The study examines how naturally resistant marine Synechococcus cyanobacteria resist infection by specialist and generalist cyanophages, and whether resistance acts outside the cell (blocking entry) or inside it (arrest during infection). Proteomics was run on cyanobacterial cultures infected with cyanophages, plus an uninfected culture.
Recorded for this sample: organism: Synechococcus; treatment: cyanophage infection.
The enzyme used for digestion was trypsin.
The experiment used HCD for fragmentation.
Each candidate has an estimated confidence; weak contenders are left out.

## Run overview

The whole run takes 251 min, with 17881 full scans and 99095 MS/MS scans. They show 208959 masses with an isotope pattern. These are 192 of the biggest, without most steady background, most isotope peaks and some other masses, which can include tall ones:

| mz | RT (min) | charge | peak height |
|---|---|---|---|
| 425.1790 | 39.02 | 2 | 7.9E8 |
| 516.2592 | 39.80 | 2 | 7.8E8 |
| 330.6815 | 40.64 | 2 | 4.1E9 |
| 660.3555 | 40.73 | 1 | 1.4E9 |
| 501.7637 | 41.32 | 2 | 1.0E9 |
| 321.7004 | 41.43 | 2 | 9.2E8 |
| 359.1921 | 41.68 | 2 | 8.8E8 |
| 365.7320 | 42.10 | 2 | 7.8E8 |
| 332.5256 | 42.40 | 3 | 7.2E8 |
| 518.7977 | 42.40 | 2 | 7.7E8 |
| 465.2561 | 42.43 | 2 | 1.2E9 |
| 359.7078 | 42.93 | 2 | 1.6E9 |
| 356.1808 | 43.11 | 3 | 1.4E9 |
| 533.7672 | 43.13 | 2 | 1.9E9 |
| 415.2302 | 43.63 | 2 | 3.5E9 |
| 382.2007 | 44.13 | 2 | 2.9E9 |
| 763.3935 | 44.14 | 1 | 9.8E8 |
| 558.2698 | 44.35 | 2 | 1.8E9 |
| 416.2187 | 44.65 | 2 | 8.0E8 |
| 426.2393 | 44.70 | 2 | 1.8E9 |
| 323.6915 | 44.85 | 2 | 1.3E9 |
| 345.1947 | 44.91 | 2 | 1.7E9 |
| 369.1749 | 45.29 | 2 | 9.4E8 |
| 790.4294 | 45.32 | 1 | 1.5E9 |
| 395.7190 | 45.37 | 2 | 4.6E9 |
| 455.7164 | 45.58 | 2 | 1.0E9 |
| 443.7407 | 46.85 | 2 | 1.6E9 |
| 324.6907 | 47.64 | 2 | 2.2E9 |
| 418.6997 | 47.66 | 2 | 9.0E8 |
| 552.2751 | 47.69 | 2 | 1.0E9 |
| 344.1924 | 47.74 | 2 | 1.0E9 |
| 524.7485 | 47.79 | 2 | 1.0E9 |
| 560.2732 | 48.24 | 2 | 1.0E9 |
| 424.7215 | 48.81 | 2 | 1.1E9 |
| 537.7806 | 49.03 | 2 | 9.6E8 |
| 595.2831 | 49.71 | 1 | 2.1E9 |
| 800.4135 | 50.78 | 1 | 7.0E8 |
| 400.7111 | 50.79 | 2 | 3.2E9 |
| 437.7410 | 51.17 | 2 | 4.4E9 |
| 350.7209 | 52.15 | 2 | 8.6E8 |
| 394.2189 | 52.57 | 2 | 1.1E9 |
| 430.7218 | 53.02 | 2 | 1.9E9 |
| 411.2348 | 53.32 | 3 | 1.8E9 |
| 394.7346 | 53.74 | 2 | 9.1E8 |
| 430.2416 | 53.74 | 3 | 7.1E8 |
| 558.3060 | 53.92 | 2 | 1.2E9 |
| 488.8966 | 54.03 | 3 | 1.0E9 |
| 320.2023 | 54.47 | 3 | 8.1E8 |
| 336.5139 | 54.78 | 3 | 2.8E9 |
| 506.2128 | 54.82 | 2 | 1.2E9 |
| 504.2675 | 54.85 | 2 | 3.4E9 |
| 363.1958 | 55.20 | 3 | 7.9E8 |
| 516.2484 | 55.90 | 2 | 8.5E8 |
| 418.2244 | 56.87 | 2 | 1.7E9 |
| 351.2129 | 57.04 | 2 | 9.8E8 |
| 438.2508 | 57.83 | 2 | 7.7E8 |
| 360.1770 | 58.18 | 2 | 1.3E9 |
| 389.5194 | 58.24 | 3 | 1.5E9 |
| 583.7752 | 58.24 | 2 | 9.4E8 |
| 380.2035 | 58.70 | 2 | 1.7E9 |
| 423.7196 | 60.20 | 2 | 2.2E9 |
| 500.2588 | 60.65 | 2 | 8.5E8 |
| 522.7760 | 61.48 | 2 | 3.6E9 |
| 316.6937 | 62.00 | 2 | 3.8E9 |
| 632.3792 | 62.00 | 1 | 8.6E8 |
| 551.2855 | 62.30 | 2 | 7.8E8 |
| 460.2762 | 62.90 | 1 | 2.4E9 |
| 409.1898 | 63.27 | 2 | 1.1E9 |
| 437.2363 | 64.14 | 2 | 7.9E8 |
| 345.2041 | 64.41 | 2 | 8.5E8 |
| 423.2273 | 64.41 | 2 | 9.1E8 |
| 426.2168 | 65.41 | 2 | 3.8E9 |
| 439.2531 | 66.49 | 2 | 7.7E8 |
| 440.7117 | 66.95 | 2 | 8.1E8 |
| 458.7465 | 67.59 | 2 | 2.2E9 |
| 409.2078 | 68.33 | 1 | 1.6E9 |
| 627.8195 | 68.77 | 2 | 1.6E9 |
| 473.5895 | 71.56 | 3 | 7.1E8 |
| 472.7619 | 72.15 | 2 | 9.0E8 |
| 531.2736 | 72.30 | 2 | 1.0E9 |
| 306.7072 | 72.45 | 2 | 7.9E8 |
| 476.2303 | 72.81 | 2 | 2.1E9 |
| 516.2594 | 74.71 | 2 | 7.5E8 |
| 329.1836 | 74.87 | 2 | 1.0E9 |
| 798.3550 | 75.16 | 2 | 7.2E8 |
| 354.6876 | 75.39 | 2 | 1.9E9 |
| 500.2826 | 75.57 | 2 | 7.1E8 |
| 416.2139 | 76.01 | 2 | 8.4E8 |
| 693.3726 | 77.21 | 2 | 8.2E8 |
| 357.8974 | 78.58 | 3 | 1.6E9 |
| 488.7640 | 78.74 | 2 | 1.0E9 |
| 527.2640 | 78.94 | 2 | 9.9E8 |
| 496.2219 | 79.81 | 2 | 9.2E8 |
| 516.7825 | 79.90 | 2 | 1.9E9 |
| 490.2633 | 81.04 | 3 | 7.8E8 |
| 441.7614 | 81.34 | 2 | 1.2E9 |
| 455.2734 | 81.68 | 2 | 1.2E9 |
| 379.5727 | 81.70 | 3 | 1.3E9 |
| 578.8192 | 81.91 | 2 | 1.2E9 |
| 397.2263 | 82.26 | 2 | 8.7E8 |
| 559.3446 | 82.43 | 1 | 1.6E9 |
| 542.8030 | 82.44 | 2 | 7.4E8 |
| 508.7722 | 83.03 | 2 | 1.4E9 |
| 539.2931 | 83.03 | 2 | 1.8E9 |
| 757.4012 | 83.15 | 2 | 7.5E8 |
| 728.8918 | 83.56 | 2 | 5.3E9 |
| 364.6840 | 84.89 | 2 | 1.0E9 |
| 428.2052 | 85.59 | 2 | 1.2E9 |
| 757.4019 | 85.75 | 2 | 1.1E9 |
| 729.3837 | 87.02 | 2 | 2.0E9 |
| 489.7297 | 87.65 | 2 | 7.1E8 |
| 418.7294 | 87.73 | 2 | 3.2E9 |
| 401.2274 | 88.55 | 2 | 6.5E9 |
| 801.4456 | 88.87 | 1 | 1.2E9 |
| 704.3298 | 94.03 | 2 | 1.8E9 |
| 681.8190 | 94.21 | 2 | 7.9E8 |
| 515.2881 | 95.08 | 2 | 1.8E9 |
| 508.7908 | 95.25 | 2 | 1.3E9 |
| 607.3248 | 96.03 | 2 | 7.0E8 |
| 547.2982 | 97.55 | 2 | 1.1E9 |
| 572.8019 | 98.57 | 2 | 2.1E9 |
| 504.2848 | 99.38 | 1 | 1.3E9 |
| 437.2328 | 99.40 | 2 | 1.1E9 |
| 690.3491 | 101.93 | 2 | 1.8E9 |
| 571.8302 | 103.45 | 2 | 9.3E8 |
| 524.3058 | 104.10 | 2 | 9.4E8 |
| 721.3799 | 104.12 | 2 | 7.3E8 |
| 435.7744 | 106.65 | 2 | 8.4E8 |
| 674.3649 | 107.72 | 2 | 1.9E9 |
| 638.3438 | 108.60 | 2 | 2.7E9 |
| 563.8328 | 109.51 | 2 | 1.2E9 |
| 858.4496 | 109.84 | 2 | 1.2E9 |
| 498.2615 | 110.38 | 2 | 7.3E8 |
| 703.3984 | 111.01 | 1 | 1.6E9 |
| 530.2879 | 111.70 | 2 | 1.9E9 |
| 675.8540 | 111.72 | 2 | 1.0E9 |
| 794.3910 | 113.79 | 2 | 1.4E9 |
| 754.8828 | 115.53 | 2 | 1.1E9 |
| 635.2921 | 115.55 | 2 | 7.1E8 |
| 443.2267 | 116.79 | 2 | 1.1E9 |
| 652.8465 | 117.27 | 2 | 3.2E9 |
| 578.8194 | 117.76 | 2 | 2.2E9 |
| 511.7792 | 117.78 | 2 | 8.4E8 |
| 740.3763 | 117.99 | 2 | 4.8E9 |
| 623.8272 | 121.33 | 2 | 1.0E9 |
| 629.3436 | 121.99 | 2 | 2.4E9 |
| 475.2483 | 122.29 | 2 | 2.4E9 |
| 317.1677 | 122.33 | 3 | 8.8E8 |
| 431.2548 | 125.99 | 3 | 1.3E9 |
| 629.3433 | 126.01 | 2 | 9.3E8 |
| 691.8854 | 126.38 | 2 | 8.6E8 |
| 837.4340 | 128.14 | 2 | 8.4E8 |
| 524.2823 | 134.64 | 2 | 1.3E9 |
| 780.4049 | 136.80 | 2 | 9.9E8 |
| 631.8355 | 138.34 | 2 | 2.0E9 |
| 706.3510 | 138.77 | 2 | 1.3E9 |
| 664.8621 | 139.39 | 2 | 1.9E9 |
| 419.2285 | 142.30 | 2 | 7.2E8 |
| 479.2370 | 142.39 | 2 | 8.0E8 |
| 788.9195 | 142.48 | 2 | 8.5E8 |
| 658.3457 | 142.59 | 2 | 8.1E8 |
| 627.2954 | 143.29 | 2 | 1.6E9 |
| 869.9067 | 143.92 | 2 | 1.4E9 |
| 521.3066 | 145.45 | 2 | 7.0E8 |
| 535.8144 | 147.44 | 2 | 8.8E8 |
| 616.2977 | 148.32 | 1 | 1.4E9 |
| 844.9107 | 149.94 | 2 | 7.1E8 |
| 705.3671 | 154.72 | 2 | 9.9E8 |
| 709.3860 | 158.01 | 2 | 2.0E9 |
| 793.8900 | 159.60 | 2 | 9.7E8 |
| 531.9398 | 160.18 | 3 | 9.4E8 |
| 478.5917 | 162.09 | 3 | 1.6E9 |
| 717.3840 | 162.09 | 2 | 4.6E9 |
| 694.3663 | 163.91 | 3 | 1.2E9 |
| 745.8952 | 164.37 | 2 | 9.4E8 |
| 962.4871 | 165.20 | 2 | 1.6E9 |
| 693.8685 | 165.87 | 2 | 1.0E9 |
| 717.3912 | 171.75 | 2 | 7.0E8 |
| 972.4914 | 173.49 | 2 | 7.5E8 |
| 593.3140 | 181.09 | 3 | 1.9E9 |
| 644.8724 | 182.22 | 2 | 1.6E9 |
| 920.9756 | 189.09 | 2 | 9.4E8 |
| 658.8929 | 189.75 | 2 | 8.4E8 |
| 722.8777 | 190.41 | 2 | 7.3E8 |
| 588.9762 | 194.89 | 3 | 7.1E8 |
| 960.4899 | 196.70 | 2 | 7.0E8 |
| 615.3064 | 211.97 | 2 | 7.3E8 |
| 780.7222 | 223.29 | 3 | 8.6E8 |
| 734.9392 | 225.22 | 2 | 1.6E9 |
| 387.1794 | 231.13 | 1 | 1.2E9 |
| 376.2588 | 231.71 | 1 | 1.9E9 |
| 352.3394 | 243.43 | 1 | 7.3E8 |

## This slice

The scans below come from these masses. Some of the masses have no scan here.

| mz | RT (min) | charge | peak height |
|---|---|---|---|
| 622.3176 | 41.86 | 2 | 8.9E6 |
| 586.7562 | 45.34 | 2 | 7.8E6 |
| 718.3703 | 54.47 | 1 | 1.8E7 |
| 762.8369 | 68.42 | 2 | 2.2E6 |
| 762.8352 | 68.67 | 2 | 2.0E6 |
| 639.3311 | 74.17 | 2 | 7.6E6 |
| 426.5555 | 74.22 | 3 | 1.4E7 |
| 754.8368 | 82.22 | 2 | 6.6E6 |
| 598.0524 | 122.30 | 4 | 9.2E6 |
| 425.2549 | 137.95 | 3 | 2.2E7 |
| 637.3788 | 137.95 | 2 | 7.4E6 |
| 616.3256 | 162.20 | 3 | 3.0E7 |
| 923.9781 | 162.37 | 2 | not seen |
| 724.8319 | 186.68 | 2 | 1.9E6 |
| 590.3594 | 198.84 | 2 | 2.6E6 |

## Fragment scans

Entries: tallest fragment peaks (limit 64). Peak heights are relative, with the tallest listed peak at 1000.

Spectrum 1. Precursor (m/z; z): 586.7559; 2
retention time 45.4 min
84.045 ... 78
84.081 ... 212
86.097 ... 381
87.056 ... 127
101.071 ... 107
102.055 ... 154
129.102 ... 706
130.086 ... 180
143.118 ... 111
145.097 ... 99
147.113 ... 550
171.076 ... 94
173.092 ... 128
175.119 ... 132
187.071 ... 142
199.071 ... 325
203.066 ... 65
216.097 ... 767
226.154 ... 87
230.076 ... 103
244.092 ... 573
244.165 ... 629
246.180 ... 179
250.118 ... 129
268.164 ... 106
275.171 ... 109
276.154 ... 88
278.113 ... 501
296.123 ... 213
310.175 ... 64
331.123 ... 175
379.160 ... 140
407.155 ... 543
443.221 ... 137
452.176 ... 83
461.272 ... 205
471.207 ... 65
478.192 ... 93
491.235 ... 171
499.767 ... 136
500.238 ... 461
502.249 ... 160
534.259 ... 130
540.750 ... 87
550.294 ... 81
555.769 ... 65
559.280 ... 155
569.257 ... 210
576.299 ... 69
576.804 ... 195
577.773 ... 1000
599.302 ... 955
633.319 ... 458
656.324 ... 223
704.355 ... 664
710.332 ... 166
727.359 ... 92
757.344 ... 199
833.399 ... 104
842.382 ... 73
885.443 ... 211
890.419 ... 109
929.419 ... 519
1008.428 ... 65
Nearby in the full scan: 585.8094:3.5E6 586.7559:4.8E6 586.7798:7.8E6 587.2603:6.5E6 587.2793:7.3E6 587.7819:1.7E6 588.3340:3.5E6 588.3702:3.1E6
Assignment: [Carbamidomethyl]-GESDQPPEEK
Match confidence: low
Could also be: GE[Carbamidomethyl]SDQPPEEK - very low
Same sequence; the site is what is uncertain.
Ions assigned, taking the likeliest candidate: Imm-E-H2O 84.045; Imm-K-NH3 84.081; a(1) 87.056; Imm-Q 101.071; Imm-E 102.055; y(1)-H2O 129.102; y(1)-NH3 130.086; y(1) 147.113; a(2) 216.097; b(2) 244.092; y(2) 276.154; b(3) 331.123; y(4) 502.249; y(5) 599.302; y(6)-NH3 710.332; y(6) 727.359; y(7) 842.382; y(8) 929.419

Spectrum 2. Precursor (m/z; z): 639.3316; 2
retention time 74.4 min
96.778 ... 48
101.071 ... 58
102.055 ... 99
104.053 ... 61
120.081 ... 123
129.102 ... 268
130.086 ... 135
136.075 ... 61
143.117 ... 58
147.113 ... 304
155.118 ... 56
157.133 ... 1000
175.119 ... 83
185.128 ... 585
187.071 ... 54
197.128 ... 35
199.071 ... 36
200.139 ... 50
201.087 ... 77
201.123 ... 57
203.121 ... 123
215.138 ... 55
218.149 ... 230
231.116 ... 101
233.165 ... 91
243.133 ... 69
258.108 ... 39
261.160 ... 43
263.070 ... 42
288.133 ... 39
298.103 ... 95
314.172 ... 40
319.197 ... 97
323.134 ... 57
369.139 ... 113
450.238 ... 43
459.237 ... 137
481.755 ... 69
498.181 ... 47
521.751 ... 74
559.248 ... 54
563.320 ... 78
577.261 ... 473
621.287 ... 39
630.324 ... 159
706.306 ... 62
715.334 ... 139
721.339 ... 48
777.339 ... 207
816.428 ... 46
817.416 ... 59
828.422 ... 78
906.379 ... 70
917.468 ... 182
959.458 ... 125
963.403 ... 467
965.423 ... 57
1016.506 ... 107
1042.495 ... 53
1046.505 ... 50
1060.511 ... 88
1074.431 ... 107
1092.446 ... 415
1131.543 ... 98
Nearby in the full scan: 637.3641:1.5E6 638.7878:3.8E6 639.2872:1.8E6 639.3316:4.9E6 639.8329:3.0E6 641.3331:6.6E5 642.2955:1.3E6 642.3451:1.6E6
Assignment: LSDRQDLMTAK
Match confidence: high
Could also be: none
Ions assigned: Imm-Q 101.071; Imm-M 104.053; y(1)-H2O 129.102; y(1)-NH3 130.086; y(1) 147.113; y(2)-H2O 200.139; b(2) 201.123; y(2) 218.149; y(3) 319.197; y(4) 450.238; y(8)²⁺ 481.755; b(9)-H2O²⁺ 521.751; y(5) 563.320; precursor-H2O²⁺ 630.324; b(6) 715.334; b(7) 828.422; b(8) 959.458; b(9)-H2O 1042.495; b(9) 1060.511; b(10) 1131.543

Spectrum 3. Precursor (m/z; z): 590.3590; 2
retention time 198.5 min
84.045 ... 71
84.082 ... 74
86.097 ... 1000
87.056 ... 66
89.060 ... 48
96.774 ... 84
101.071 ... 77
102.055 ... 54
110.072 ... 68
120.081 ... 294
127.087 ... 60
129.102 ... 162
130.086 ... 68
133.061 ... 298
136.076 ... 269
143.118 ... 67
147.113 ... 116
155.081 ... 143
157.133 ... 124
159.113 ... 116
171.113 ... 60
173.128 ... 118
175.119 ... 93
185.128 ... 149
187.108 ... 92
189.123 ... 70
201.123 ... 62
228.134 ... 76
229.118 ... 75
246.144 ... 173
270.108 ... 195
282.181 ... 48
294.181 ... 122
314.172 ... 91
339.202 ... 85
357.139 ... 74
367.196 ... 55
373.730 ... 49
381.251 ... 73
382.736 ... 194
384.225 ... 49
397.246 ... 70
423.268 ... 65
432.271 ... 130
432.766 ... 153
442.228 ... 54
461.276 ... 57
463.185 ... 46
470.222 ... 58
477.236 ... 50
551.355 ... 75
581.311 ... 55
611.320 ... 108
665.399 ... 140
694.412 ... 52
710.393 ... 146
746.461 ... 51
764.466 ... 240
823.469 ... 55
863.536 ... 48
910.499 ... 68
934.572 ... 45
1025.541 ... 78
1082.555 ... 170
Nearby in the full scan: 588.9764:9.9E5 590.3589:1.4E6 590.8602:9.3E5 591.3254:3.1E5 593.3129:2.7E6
Assignment: QVGVPALVVALN
Match confidence: high
Could also be: none
Ions assigned: Imm-Q-NH3 84.045; Imm-L/I 86.097; Imm-N 87.056; a(1) 101.071; y(1) 133.061; b(2) 228.134; y(2)-NH3 229.118; y(2) 246.144; int PAL 282.181; b(4)-NH3 367.196; int VPAL 381.251; b(4) 384.225; int PALVVA 551.355; b(7) 665.399; b(8)-H2O 746.461; b(8) 764.466; b(9) 863.536; b(10) 934.572

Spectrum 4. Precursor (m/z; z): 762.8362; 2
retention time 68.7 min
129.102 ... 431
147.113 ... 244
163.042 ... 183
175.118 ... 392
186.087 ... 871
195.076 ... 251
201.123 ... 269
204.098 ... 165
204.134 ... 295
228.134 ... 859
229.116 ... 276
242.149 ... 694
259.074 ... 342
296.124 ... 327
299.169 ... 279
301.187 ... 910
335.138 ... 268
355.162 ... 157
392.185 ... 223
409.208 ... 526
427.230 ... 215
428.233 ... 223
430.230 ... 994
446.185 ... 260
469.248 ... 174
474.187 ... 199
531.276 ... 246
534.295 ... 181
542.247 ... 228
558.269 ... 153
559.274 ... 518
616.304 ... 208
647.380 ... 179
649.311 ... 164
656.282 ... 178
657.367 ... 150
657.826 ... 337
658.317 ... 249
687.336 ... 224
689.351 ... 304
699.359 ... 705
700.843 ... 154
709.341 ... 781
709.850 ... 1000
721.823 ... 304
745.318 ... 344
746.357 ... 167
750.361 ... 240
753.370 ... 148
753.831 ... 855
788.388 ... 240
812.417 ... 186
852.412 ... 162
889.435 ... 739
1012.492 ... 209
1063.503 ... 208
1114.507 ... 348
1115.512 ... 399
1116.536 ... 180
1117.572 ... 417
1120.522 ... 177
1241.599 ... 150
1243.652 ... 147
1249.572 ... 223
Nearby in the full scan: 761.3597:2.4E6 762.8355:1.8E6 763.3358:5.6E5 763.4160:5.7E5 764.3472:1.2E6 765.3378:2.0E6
Assignment: QM[Oxidation]EGPNYSATPEGK
Match confidence: high
Could also be: none
Ions assigned: y(1)-H2O 129.102; y(1) 147.113; y(2) 204.134; b(2)-NH3 259.074; y(4) 430.230; y(5) 531.276; y(7) 689.351; precursor-H2O²⁺ 753.831; y(8) 852.412; y(10) 1063.503; y(11) 1120.522; y(12) 1249.572

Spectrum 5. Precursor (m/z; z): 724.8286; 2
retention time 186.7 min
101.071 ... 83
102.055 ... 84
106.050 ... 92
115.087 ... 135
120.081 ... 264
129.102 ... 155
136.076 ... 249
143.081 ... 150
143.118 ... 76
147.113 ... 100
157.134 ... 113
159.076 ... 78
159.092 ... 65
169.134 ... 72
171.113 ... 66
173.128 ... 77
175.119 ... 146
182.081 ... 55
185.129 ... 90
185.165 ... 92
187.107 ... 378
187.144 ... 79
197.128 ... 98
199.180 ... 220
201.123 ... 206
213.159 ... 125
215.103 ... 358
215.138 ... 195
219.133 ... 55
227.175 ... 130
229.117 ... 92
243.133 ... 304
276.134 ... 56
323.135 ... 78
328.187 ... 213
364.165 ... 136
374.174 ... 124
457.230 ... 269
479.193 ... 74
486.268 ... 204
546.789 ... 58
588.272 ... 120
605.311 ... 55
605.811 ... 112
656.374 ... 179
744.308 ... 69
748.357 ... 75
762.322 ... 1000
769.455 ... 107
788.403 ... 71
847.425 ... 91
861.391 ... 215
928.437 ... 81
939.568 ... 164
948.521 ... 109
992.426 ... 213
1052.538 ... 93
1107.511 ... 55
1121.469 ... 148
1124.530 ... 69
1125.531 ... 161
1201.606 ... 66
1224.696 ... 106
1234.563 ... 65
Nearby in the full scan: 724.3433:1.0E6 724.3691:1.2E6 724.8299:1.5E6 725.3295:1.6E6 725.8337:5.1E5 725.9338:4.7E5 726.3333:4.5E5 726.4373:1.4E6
Assignment: DVLEMVPWDGC[Carbamidomethyl]K
Match confidence: high
Could also be: none
Ions assigned: Imm-E 102.055; y(1)-H2O 129.102; y(1) 147.113; Imm-W 159.092; a(2) 187.107; b(2) 215.103; b(3) 328.187; y(3) 364.165; int LEM 374.174; b(4) 457.230; y(4) 479.193; b(5) 588.272; y(6)-H2O 744.308; y(6) 762.322; y(7) 861.391; y(8) 992.426; y(9) 1121.469; y(10) 1234.563

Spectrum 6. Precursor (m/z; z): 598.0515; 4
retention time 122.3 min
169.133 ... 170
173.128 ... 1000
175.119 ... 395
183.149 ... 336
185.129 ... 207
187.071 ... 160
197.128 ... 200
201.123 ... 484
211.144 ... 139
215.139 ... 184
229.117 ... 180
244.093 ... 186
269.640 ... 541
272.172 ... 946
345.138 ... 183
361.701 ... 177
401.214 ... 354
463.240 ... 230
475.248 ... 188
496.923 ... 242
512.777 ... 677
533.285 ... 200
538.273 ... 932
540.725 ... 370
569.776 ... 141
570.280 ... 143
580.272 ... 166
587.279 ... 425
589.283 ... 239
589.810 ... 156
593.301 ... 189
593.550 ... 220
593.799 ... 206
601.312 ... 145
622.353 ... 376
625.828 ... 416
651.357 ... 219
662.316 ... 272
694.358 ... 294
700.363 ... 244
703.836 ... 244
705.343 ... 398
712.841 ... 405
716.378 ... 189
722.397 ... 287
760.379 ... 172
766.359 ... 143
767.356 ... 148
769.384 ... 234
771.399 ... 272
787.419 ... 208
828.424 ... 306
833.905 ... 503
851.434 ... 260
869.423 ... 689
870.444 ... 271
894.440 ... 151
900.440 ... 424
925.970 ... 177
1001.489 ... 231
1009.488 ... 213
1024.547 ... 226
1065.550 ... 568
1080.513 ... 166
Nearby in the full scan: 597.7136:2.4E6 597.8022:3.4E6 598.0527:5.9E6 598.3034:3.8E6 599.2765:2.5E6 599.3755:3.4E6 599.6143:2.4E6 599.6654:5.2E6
Assignment: SRVEDLAETHGQTLEALHEPR selected as M+1
Match confidence: high
Could also be: none
Ions assigned: y(1) 175.119; int LA 185.129; int TL-H2O 197.128; int VE-CO 201.123; int TL 215.139; int VE 229.117; y(4)²⁺ 269.640; y(2) 272.172; y(6)²⁺ 361.701; y(3) 401.214; y(12)³⁺ 463.240; y(13)³⁺ 496.923; y(9)²⁺ 533.285; y(4) 538.273; b(10)²⁺ 569.776; b(10)²⁺+i 570.280; b(5) 587.279; b(11)-H2O²⁺ 589.283; precursor-H2O⁴⁺ 593.301; precursor-NH3⁴⁺ 593.550; precursor-NH3⁴⁺+i 593.799; y(16)³⁺ 601.312; y(11)²⁺ 625.828; y(5) 651.357; b(12)²⁺ 662.316; y(12)²⁺ 694.358; b(6) 700.363; b(13)-H2O²⁺ 703.836; b(13)²⁺ 712.841; y(6) 722.397; b(14)-H2O²⁺ 760.379; b(14)²⁺ 769.384; b(7) 771.399; b(15)²⁺ 833.905; y(7) 851.434; b(16)²⁺ 869.423; b(8) 900.440; b(17)²⁺ 925.970; b(9) 1001.489

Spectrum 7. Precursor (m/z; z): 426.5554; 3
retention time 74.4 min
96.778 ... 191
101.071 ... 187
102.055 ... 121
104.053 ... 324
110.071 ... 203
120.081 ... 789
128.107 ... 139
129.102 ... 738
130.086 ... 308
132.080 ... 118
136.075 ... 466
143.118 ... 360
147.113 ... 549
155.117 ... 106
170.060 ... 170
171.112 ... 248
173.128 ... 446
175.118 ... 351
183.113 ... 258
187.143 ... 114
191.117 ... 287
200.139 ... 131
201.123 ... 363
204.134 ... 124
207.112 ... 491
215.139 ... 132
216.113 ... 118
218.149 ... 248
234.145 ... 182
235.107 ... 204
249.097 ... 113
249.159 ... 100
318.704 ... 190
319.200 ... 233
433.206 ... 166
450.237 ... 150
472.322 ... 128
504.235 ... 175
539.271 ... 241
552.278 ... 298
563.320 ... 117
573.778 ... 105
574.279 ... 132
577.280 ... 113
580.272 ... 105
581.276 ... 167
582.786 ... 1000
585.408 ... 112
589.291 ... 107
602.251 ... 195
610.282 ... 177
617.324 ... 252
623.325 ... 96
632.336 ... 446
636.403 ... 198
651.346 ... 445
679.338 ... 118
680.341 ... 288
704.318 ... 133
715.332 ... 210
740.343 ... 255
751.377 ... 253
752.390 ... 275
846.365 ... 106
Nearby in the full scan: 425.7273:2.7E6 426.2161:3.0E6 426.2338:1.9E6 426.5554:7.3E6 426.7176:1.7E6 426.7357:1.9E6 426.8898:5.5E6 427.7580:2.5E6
The same neutral mass as scan 2, in a different charge state and at about the same time. Shared peaks include that scan's b(2), b(6), y(1), y(2), y(3), y(4) and y(5).
Assignment: LSDRQDLMTAK
Match confidence: high
Could also be: none
Ions assigned: Imm-Q 101.071; Imm-M 104.053; y(1)-H2O 129.102; y(1)-NH3 130.086; y(1) 147.113; a(2) 173.128; b(2)-H2O 183.113; y(2)-H2O 200.139; b(2) 201.123; y(2) 218.149; y(3) 319.200; y(4)-NH3 433.206; y(4) 450.237; y(9)²⁺ 539.271; y(5) 563.320; y(10)-H2O²⁺ 573.778; y(10)-NH3²⁺ 574.279; y(10)²⁺ 582.786; b(6) 715.332

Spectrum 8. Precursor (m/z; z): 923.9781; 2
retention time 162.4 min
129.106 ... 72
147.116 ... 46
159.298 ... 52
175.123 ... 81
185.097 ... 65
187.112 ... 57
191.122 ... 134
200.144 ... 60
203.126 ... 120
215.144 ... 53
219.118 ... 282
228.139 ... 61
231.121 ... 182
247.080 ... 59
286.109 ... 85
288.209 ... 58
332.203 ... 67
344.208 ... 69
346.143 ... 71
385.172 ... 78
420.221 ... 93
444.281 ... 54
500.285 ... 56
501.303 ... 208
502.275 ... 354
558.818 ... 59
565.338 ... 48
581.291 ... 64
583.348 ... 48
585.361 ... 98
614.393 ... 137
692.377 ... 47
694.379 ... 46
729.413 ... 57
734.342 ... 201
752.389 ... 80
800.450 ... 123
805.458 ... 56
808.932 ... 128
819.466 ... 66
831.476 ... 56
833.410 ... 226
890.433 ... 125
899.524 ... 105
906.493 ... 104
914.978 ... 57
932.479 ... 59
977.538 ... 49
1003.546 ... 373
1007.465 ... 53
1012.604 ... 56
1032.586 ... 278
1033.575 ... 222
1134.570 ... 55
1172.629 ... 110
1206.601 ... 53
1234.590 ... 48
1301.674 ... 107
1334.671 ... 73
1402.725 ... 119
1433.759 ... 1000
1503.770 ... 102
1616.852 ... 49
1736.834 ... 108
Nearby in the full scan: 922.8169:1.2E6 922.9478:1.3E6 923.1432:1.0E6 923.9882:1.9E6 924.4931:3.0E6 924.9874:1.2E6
Assignment: MVLTTEC[Carbamidomethyl]IVADLPEKK
Match confidence: fairly high
Could also be: none
Ions assigned: y(4) 501.303; y(5) 614.393; y(6) 729.413; y(13)²⁺ 752.389; y(7) 800.450; y(14)²⁺ 808.932; y(8) 899.524; precursor-H2O²⁺ 914.978; y(9) 1012.604; y(10) 1172.629; y(11) 1301.674; y(12) 1402.725; y(13) 1503.770; y(14) 1616.852

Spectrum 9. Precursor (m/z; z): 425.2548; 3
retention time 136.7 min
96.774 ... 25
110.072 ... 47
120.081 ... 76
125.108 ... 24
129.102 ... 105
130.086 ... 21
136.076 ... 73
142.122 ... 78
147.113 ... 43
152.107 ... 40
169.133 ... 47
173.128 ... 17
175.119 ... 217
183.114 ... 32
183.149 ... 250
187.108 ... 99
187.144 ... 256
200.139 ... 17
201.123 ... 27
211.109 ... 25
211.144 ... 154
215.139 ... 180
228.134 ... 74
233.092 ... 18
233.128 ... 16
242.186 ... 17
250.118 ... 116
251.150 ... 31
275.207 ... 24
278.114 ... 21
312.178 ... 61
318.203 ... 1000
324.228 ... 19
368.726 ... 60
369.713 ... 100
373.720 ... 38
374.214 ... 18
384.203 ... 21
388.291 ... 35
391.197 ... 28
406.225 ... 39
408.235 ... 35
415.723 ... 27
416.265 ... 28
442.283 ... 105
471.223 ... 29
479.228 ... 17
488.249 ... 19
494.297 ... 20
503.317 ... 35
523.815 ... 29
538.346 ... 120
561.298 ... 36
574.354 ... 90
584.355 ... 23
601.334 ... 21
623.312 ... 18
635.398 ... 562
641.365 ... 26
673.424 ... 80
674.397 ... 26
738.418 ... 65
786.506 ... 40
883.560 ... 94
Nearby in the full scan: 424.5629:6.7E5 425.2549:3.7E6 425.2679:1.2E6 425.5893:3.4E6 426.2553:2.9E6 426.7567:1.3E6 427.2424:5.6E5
Assignment: INYPLVADLKK
Match confidence: high
Could also be: none
Ions assigned: y(1)-H2O 129.102; y(1)-NH3 130.086; Imm-Y 136.076; y(1) 147.113; a(2) 200.139; b(2)-NH3 211.109; b(2) 228.134; y(2) 275.207; y(3) 388.291; b(3) 391.197; y(8)²⁺ 442.283; b(4)-NH3 471.223; b(4) 488.249; y(4) 503.317; y(9)²⁺ 523.815; y(5) 574.354; b(5) 601.334; y(6) 673.424; y(7) 786.506; y(8) 883.560

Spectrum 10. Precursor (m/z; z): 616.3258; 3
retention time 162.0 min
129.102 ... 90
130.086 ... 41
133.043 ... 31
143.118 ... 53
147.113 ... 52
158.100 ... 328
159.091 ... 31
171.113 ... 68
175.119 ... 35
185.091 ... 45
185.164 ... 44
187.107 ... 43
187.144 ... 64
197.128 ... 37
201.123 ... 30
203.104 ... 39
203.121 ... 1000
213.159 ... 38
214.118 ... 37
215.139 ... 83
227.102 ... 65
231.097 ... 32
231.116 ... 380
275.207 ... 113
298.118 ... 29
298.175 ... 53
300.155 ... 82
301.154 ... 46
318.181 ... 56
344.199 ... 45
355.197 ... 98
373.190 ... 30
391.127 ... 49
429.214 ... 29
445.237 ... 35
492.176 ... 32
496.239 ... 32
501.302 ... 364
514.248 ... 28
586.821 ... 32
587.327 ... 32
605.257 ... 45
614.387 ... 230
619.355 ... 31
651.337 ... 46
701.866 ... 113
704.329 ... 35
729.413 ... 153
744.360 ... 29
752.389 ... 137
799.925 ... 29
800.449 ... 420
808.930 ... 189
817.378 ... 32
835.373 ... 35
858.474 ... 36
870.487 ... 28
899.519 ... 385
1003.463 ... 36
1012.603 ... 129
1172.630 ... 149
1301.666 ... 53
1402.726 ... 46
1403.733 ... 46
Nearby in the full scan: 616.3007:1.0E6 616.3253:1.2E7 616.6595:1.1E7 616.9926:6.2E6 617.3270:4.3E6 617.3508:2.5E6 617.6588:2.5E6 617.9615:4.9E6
The same neutral mass as scan 8, in a different charge state and at about the same time. Recurring here: scan 8's y(7), y(8), y(9), y(10), y(11), y(12), y(13)²⁺ and y(14)²⁺.
Assignment: MVLTTEC[Carbamidomethyl]IVADLPEKK
Match confidence: high
Could also be: none
Ions assigned: y(1)-H2O 129.102; y(1)-NH3 130.086; Imm-C(cam) 133.043; int VA-CO 143.118; y(1) 147.113; int VA 171.113; int TT-H2O 185.091; int VL-CO 185.164; int LT-CO 187.144; int LT-H2O 197.128; int TT 203.104; a(2) 203.121; int VL 213.159; int LT 215.139; int PE 227.102; int TE 231.097; b(2) 231.116; y(2) 275.207; int ADL 300.155; b(3) 344.199; int PEK 355.197; int C[Carbamidomethyl]IV 373.190; int TEC[Carbamidomethyl] 391.127; int TTEC[Carbamidomethyl] 492.176; y(4) 501.302; y(10)²⁺ 586.821; y(10)²⁺+i 587.327; y(5) 614.387; y(11)²⁺ 651.337; y(12)²⁺ 701.866; y(6) 729.413; y(13)²⁺ 752.389; y(14)-H2O²⁺ 799.925; y(7) 800.449; y(14)²⁺ 808.930; b(7) 835.373; y(15)²⁺ 858.474; y(8) 899.519; y(9) 1012.603; y(10) 1172.630; y(11) 1301.666; y(12) 1402.726; y(12)+i 1403.733

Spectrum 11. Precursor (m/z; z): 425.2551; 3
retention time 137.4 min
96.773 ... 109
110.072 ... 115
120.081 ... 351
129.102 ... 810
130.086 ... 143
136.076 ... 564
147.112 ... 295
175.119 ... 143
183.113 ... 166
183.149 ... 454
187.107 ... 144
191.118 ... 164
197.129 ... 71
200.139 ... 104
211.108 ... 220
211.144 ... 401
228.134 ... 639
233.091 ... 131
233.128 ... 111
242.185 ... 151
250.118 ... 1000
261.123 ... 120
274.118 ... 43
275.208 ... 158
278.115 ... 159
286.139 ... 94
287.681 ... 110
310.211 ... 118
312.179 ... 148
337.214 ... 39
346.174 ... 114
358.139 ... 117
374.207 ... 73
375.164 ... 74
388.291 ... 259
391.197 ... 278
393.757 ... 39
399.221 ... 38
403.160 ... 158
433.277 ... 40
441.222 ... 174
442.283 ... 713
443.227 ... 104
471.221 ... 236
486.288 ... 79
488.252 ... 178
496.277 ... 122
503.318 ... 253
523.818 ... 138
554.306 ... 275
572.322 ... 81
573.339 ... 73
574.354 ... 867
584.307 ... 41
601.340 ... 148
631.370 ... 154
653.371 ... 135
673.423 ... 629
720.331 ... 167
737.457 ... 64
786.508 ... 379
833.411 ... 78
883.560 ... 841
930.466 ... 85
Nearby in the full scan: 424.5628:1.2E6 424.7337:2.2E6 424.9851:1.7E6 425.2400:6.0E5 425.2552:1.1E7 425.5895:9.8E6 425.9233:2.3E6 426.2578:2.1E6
Same precursor as scan 9. Recurring here: scan 9's y(3), y(4), y(5), y(6), y(7), y(8), y(8)²⁺ and y(9)²⁺.
Assignment: INYPLVADLKK
Match confidence: high
Could also be: none
Ions assigned: y(1)-H2O 129.102; y(1)-NH3 130.086; Imm-Y 136.076; y(1) 147.112; int PL-CO 183.149; a(2) 200.139; b(2)-NH3 211.108; int PL 211.144; b(2) 228.134; int YP-CO 233.128; int LK 242.185; int NY-CO 250.118; int YP 261.123; y(2) 275.208; int NY 278.115; int VAD 286.139; y(5)²⁺ 287.681; int PLV 310.211; y(6)²⁺ 337.214; int YPL 374.207; int NYP 375.164; y(3) 388.291; b(3) 391.197; y(7)²⁺ 393.757; int LVAD 399.221; y(8)-H2O²⁺ 433.277; y(8)²⁺ 442.283; b(4)-NH3 471.221; y(4)-NH3 486.288; b(4) 488.252; int PLVAD 496.277; y(4) 503.318; y(9)²⁺ 523.818; y(10)-NH3²⁺ 572.322; a(5) 573.339; y(5) 574.354; b(5)-NH3 584.307; b(5) 601.340; y(6) 673.423; y(7) 786.508; y(8) 883.560

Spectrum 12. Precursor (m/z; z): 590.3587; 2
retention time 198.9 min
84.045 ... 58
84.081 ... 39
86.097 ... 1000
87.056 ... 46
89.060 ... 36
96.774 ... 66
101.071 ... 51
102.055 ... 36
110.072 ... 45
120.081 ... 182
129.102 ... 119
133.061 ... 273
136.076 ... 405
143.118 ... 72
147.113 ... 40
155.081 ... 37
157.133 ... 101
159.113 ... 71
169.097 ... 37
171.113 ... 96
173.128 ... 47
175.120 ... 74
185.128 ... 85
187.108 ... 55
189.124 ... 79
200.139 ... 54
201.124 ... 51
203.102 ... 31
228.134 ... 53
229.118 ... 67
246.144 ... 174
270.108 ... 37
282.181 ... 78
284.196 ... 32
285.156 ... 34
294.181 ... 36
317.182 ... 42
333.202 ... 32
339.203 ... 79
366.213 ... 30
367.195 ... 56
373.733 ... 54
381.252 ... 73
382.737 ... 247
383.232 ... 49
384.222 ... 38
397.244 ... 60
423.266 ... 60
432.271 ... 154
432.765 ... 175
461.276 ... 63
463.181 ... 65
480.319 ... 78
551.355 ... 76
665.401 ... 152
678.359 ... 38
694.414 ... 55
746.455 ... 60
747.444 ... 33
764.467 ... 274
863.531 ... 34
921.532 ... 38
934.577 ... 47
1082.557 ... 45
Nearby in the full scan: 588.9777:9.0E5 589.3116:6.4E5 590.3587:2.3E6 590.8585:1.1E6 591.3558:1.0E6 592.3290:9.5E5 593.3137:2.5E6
Same precursor as scan 3 and at about the same time. Recurring here: that scan's b(2), b(4), b(7), b(8), b(9), b(10), y(1) and y(2).
Assignment: QVGVPALVVALN
Match confidence: high
Could also be: none
Ions assigned: Imm-Q-NH3 84.045; Imm-L/I 86.097; Imm-N 87.056; a(1) 101.071; y(1) 133.061; int VA-CO 143.118; int AL-CO 157.133; int PA 169.097; int VA 171.113; int AL 185.128; a(2) 200.139; b(2) 228.134; y(2)-NH3 229.118; y(2) 246.144; int PAL 282.181; int ALV 284.196; b(3) 285.156; y(3) 317.182; b(4)-H2O 366.213; b(4)-NH3 367.195; int VPAL 381.252; b(4) 384.222; int PALVV 480.319; int PALVVA 551.355; b(7) 665.401; b(8)-H2O 746.455; b(8)-NH3 747.444; b(8) 764.467; b(9) 863.531; b(10) 934.577

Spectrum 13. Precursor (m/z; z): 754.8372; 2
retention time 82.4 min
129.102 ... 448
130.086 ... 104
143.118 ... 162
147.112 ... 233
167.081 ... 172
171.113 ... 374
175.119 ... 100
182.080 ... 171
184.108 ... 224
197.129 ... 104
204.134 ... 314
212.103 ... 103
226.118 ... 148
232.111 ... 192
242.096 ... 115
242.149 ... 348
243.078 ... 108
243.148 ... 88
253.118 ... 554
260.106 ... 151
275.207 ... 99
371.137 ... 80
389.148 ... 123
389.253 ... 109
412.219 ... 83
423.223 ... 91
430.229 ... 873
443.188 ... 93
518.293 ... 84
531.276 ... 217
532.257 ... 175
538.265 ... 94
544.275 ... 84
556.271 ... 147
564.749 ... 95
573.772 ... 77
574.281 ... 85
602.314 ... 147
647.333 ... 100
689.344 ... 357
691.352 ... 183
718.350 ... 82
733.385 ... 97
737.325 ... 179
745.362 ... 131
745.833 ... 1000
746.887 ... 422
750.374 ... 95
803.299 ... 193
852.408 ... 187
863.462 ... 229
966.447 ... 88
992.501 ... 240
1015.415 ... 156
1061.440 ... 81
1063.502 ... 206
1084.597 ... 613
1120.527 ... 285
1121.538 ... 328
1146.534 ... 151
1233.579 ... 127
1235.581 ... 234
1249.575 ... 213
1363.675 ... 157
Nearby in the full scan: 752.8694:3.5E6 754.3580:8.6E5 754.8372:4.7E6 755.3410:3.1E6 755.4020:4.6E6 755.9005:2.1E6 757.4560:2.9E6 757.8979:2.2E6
Compared with scan 4, this peptide measures about 16.00 Da lighter. Recurring here: that scan's y(2), y(4), y(5), y(7), y(8), y(10), y(11) and y(12).
Assignment: QMEGPNYSATPEGK
Match confidence: high
Could also be: none
Ions assigned: y(1)-H2O 129.102; y(1)-NH3 130.086; y(1) 147.112; int PN-CO 184.108; y(2) 204.134; int PN 212.103; a(2) 232.111; b(2)-H2O 242.096; b(2)-NH3 243.078; b(2) 260.106; b(3)-H2O 371.137; b(3) 389.148; y(4)-H2O 412.219; y(4) 430.229; y(5) 531.276; y(10)²⁺ 532.257; y(6) 602.314; y(7) 689.344; precursor-H2O²⁺ 745.833; b(7)-NH3 803.299; y(8) 852.408; y(9) 966.447; b(10)-H2O 1061.440; y(10) 1063.502; y(11) 1120.527; y(11)+i 1121.538; y(12) 1249.575

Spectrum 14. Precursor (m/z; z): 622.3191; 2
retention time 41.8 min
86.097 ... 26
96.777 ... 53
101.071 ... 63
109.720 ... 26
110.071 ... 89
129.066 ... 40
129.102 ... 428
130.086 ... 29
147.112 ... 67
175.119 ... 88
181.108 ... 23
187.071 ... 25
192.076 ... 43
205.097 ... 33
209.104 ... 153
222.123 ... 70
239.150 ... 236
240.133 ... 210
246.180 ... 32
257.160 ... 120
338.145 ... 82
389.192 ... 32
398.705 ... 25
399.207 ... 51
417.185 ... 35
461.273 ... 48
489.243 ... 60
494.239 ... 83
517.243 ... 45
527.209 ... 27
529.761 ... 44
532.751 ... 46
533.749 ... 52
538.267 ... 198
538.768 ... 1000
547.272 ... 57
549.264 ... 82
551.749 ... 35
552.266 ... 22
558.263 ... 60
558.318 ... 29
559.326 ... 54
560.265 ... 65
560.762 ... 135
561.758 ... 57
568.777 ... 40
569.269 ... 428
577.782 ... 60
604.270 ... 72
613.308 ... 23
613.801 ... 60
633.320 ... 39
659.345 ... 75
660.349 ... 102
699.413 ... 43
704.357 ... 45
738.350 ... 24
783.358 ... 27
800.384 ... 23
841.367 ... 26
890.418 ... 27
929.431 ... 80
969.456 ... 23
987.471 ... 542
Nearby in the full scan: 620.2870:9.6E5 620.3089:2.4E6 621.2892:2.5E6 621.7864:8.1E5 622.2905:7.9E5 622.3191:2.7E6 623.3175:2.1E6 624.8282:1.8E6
Assignment: KQPGEAGDSQVK
Match confidence: high
Could also be: none
Ions assigned: Imm-Q 101.071; y(1)-H2O 129.102; y(1)-NH3 130.086; y(1) 147.112; b(2)-H2O 239.150; b(2)-NH3 240.133; y(2) 246.180; b(2) 257.160; y(4) 461.273; y(10)²⁺ 494.239; int PGEAGD 527.209; b(11)²⁺ 549.264; y(11)²⁺ 558.263; precursor-H2O²⁺ 613.308; precursor-NH3²⁺ 613.801; y(6) 633.320; y(7) 704.357; b(8) 783.358; y(9) 890.418; y(10)-H2O 969.456; y(10) 987.471

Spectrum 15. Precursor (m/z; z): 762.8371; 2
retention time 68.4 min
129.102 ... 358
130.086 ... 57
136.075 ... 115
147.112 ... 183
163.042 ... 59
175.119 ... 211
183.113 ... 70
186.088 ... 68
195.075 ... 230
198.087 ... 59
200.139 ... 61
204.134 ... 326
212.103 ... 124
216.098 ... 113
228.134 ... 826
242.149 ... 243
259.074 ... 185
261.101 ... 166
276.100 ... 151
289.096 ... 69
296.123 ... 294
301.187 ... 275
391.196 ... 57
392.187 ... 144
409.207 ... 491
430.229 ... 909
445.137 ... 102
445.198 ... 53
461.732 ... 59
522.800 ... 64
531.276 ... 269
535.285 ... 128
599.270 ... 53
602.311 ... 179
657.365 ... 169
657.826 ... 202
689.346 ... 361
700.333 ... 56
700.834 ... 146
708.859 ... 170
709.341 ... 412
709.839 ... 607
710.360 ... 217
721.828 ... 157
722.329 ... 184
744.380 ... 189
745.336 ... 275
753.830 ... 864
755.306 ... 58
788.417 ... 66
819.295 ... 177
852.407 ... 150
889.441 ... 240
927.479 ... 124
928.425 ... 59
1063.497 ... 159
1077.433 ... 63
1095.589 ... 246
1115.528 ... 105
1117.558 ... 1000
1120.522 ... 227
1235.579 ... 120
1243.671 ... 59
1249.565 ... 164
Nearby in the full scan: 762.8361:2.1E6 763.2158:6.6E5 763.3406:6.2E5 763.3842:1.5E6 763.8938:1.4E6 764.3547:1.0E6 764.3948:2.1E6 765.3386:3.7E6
The same precursor as scan 4 and at about the same time. Shared peaks include that scan's y(2), y(4), y(5), y(7), y(8), y(10), y(11) and y(12).
Assignment: QM[Oxidation]EGPNYSATPEGK
Match confidence: high
Could also be: none
Ions assigned: y(1)-H2O 129.102; y(1)-NH3 130.086; Imm-Y 136.075; y(1) 147.112; y(2) 204.134; b(2)-CH4SO 212.103; b(2)-NH3 259.074; b(2) 276.100; y(4) 430.229; b(4)-NH3 445.137; y(5) 531.276; y(6) 602.311; y(7) 689.346; precursor-H2O²⁺ 753.830; b(7)-NH3 819.295; y(8) 852.407; y(10) 1063.497; b(10)-H2O 1077.433; y(11) 1120.522; y(12) 1249.565

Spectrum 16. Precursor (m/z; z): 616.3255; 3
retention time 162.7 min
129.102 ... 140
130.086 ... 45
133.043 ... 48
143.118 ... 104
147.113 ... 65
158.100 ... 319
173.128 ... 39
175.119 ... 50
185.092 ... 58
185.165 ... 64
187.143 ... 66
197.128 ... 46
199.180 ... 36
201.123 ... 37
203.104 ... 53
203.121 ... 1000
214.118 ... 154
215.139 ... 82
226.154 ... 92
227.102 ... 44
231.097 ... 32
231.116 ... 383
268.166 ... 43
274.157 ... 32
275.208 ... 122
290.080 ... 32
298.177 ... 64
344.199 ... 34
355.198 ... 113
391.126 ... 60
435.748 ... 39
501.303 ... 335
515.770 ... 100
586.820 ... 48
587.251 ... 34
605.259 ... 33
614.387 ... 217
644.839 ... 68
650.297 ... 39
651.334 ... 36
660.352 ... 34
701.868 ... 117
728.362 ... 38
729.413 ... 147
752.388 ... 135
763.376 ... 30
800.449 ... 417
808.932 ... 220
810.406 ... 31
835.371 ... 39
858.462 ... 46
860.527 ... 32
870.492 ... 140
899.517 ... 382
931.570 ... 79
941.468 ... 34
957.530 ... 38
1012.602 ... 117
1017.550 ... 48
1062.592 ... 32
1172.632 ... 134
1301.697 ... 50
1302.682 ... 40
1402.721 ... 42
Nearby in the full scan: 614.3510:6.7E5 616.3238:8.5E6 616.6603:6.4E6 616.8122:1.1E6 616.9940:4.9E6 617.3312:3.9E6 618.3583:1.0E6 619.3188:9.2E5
Same precursor as scan 10. Shared peaks include that scan's y(9), y(10), y(10)²⁺, y(12), y(12)²⁺, y(13)²⁺, y(14)²⁺ and y(15)²⁺.
Assignment: MVLTTEC[Carbamidomethyl]IVADLPEKK
Match confidence: high
Could also be: none
Ions assigned: y(1)-H2O 129.102; y(1)-NH3 130.086; Imm-C(cam) 133.043; y(1) 147.113; int TT-H2O 185.092; int LT-CO 187.143; int LT-H2O 197.128; int TT 203.104; a(2) 203.121; int LT 215.139; int PE 227.102; int TE 231.097; b(2) 231.116; y(2) 275.208; int EC[Carbamidomethyl] 290.080; b(3) 344.199; int PEK 355.198; int TEC[Carbamidomethyl] 391.126; y(4) 501.303; y(10)²⁺ 586.820; y(5) 614.387; y(12)²⁺ 701.868; y(6) 729.413; y(13)²⁺ 752.388; y(7) 800.449; y(14)²⁺ 808.932; b(7) 835.371; y(15)²⁺ 858.462; y(8) 899.517; y(9) 1012.602; y(10) 1172.632; y(12) 1402.721

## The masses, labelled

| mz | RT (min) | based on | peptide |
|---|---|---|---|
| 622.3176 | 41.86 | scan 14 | KQPGEAGDSQVK |
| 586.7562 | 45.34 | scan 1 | [Carbamidomethyl]-GESDQPPEEK (uncertain) |
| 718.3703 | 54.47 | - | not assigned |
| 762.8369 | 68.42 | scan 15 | QM[Oxidation]EGPNYSATPEGK |
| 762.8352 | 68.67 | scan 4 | QM[Oxidation]EGPNYSATPEGK |
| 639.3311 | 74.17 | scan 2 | LSDRQDLMTAK |
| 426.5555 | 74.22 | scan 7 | LSDRQDLMTAK |
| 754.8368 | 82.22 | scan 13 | QMEGPNYSATPEGK |
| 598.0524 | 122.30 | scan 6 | SRVEDLAETHGQTLEALHEPR selected as M+1 |
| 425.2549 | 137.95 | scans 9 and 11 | INYPLVADLKK |
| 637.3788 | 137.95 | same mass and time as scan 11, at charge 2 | INYPLVADLKK |
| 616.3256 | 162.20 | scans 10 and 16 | MVLTTEC[Carbamidomethyl]IVADLPEKK |
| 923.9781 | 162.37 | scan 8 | MVLTTEC[Carbamidomethyl]IVADLPEKK |
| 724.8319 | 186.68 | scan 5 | DVLEMVPWDGC[Carbamidomethyl]K |
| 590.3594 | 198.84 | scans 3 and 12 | QVGVPALVVALN |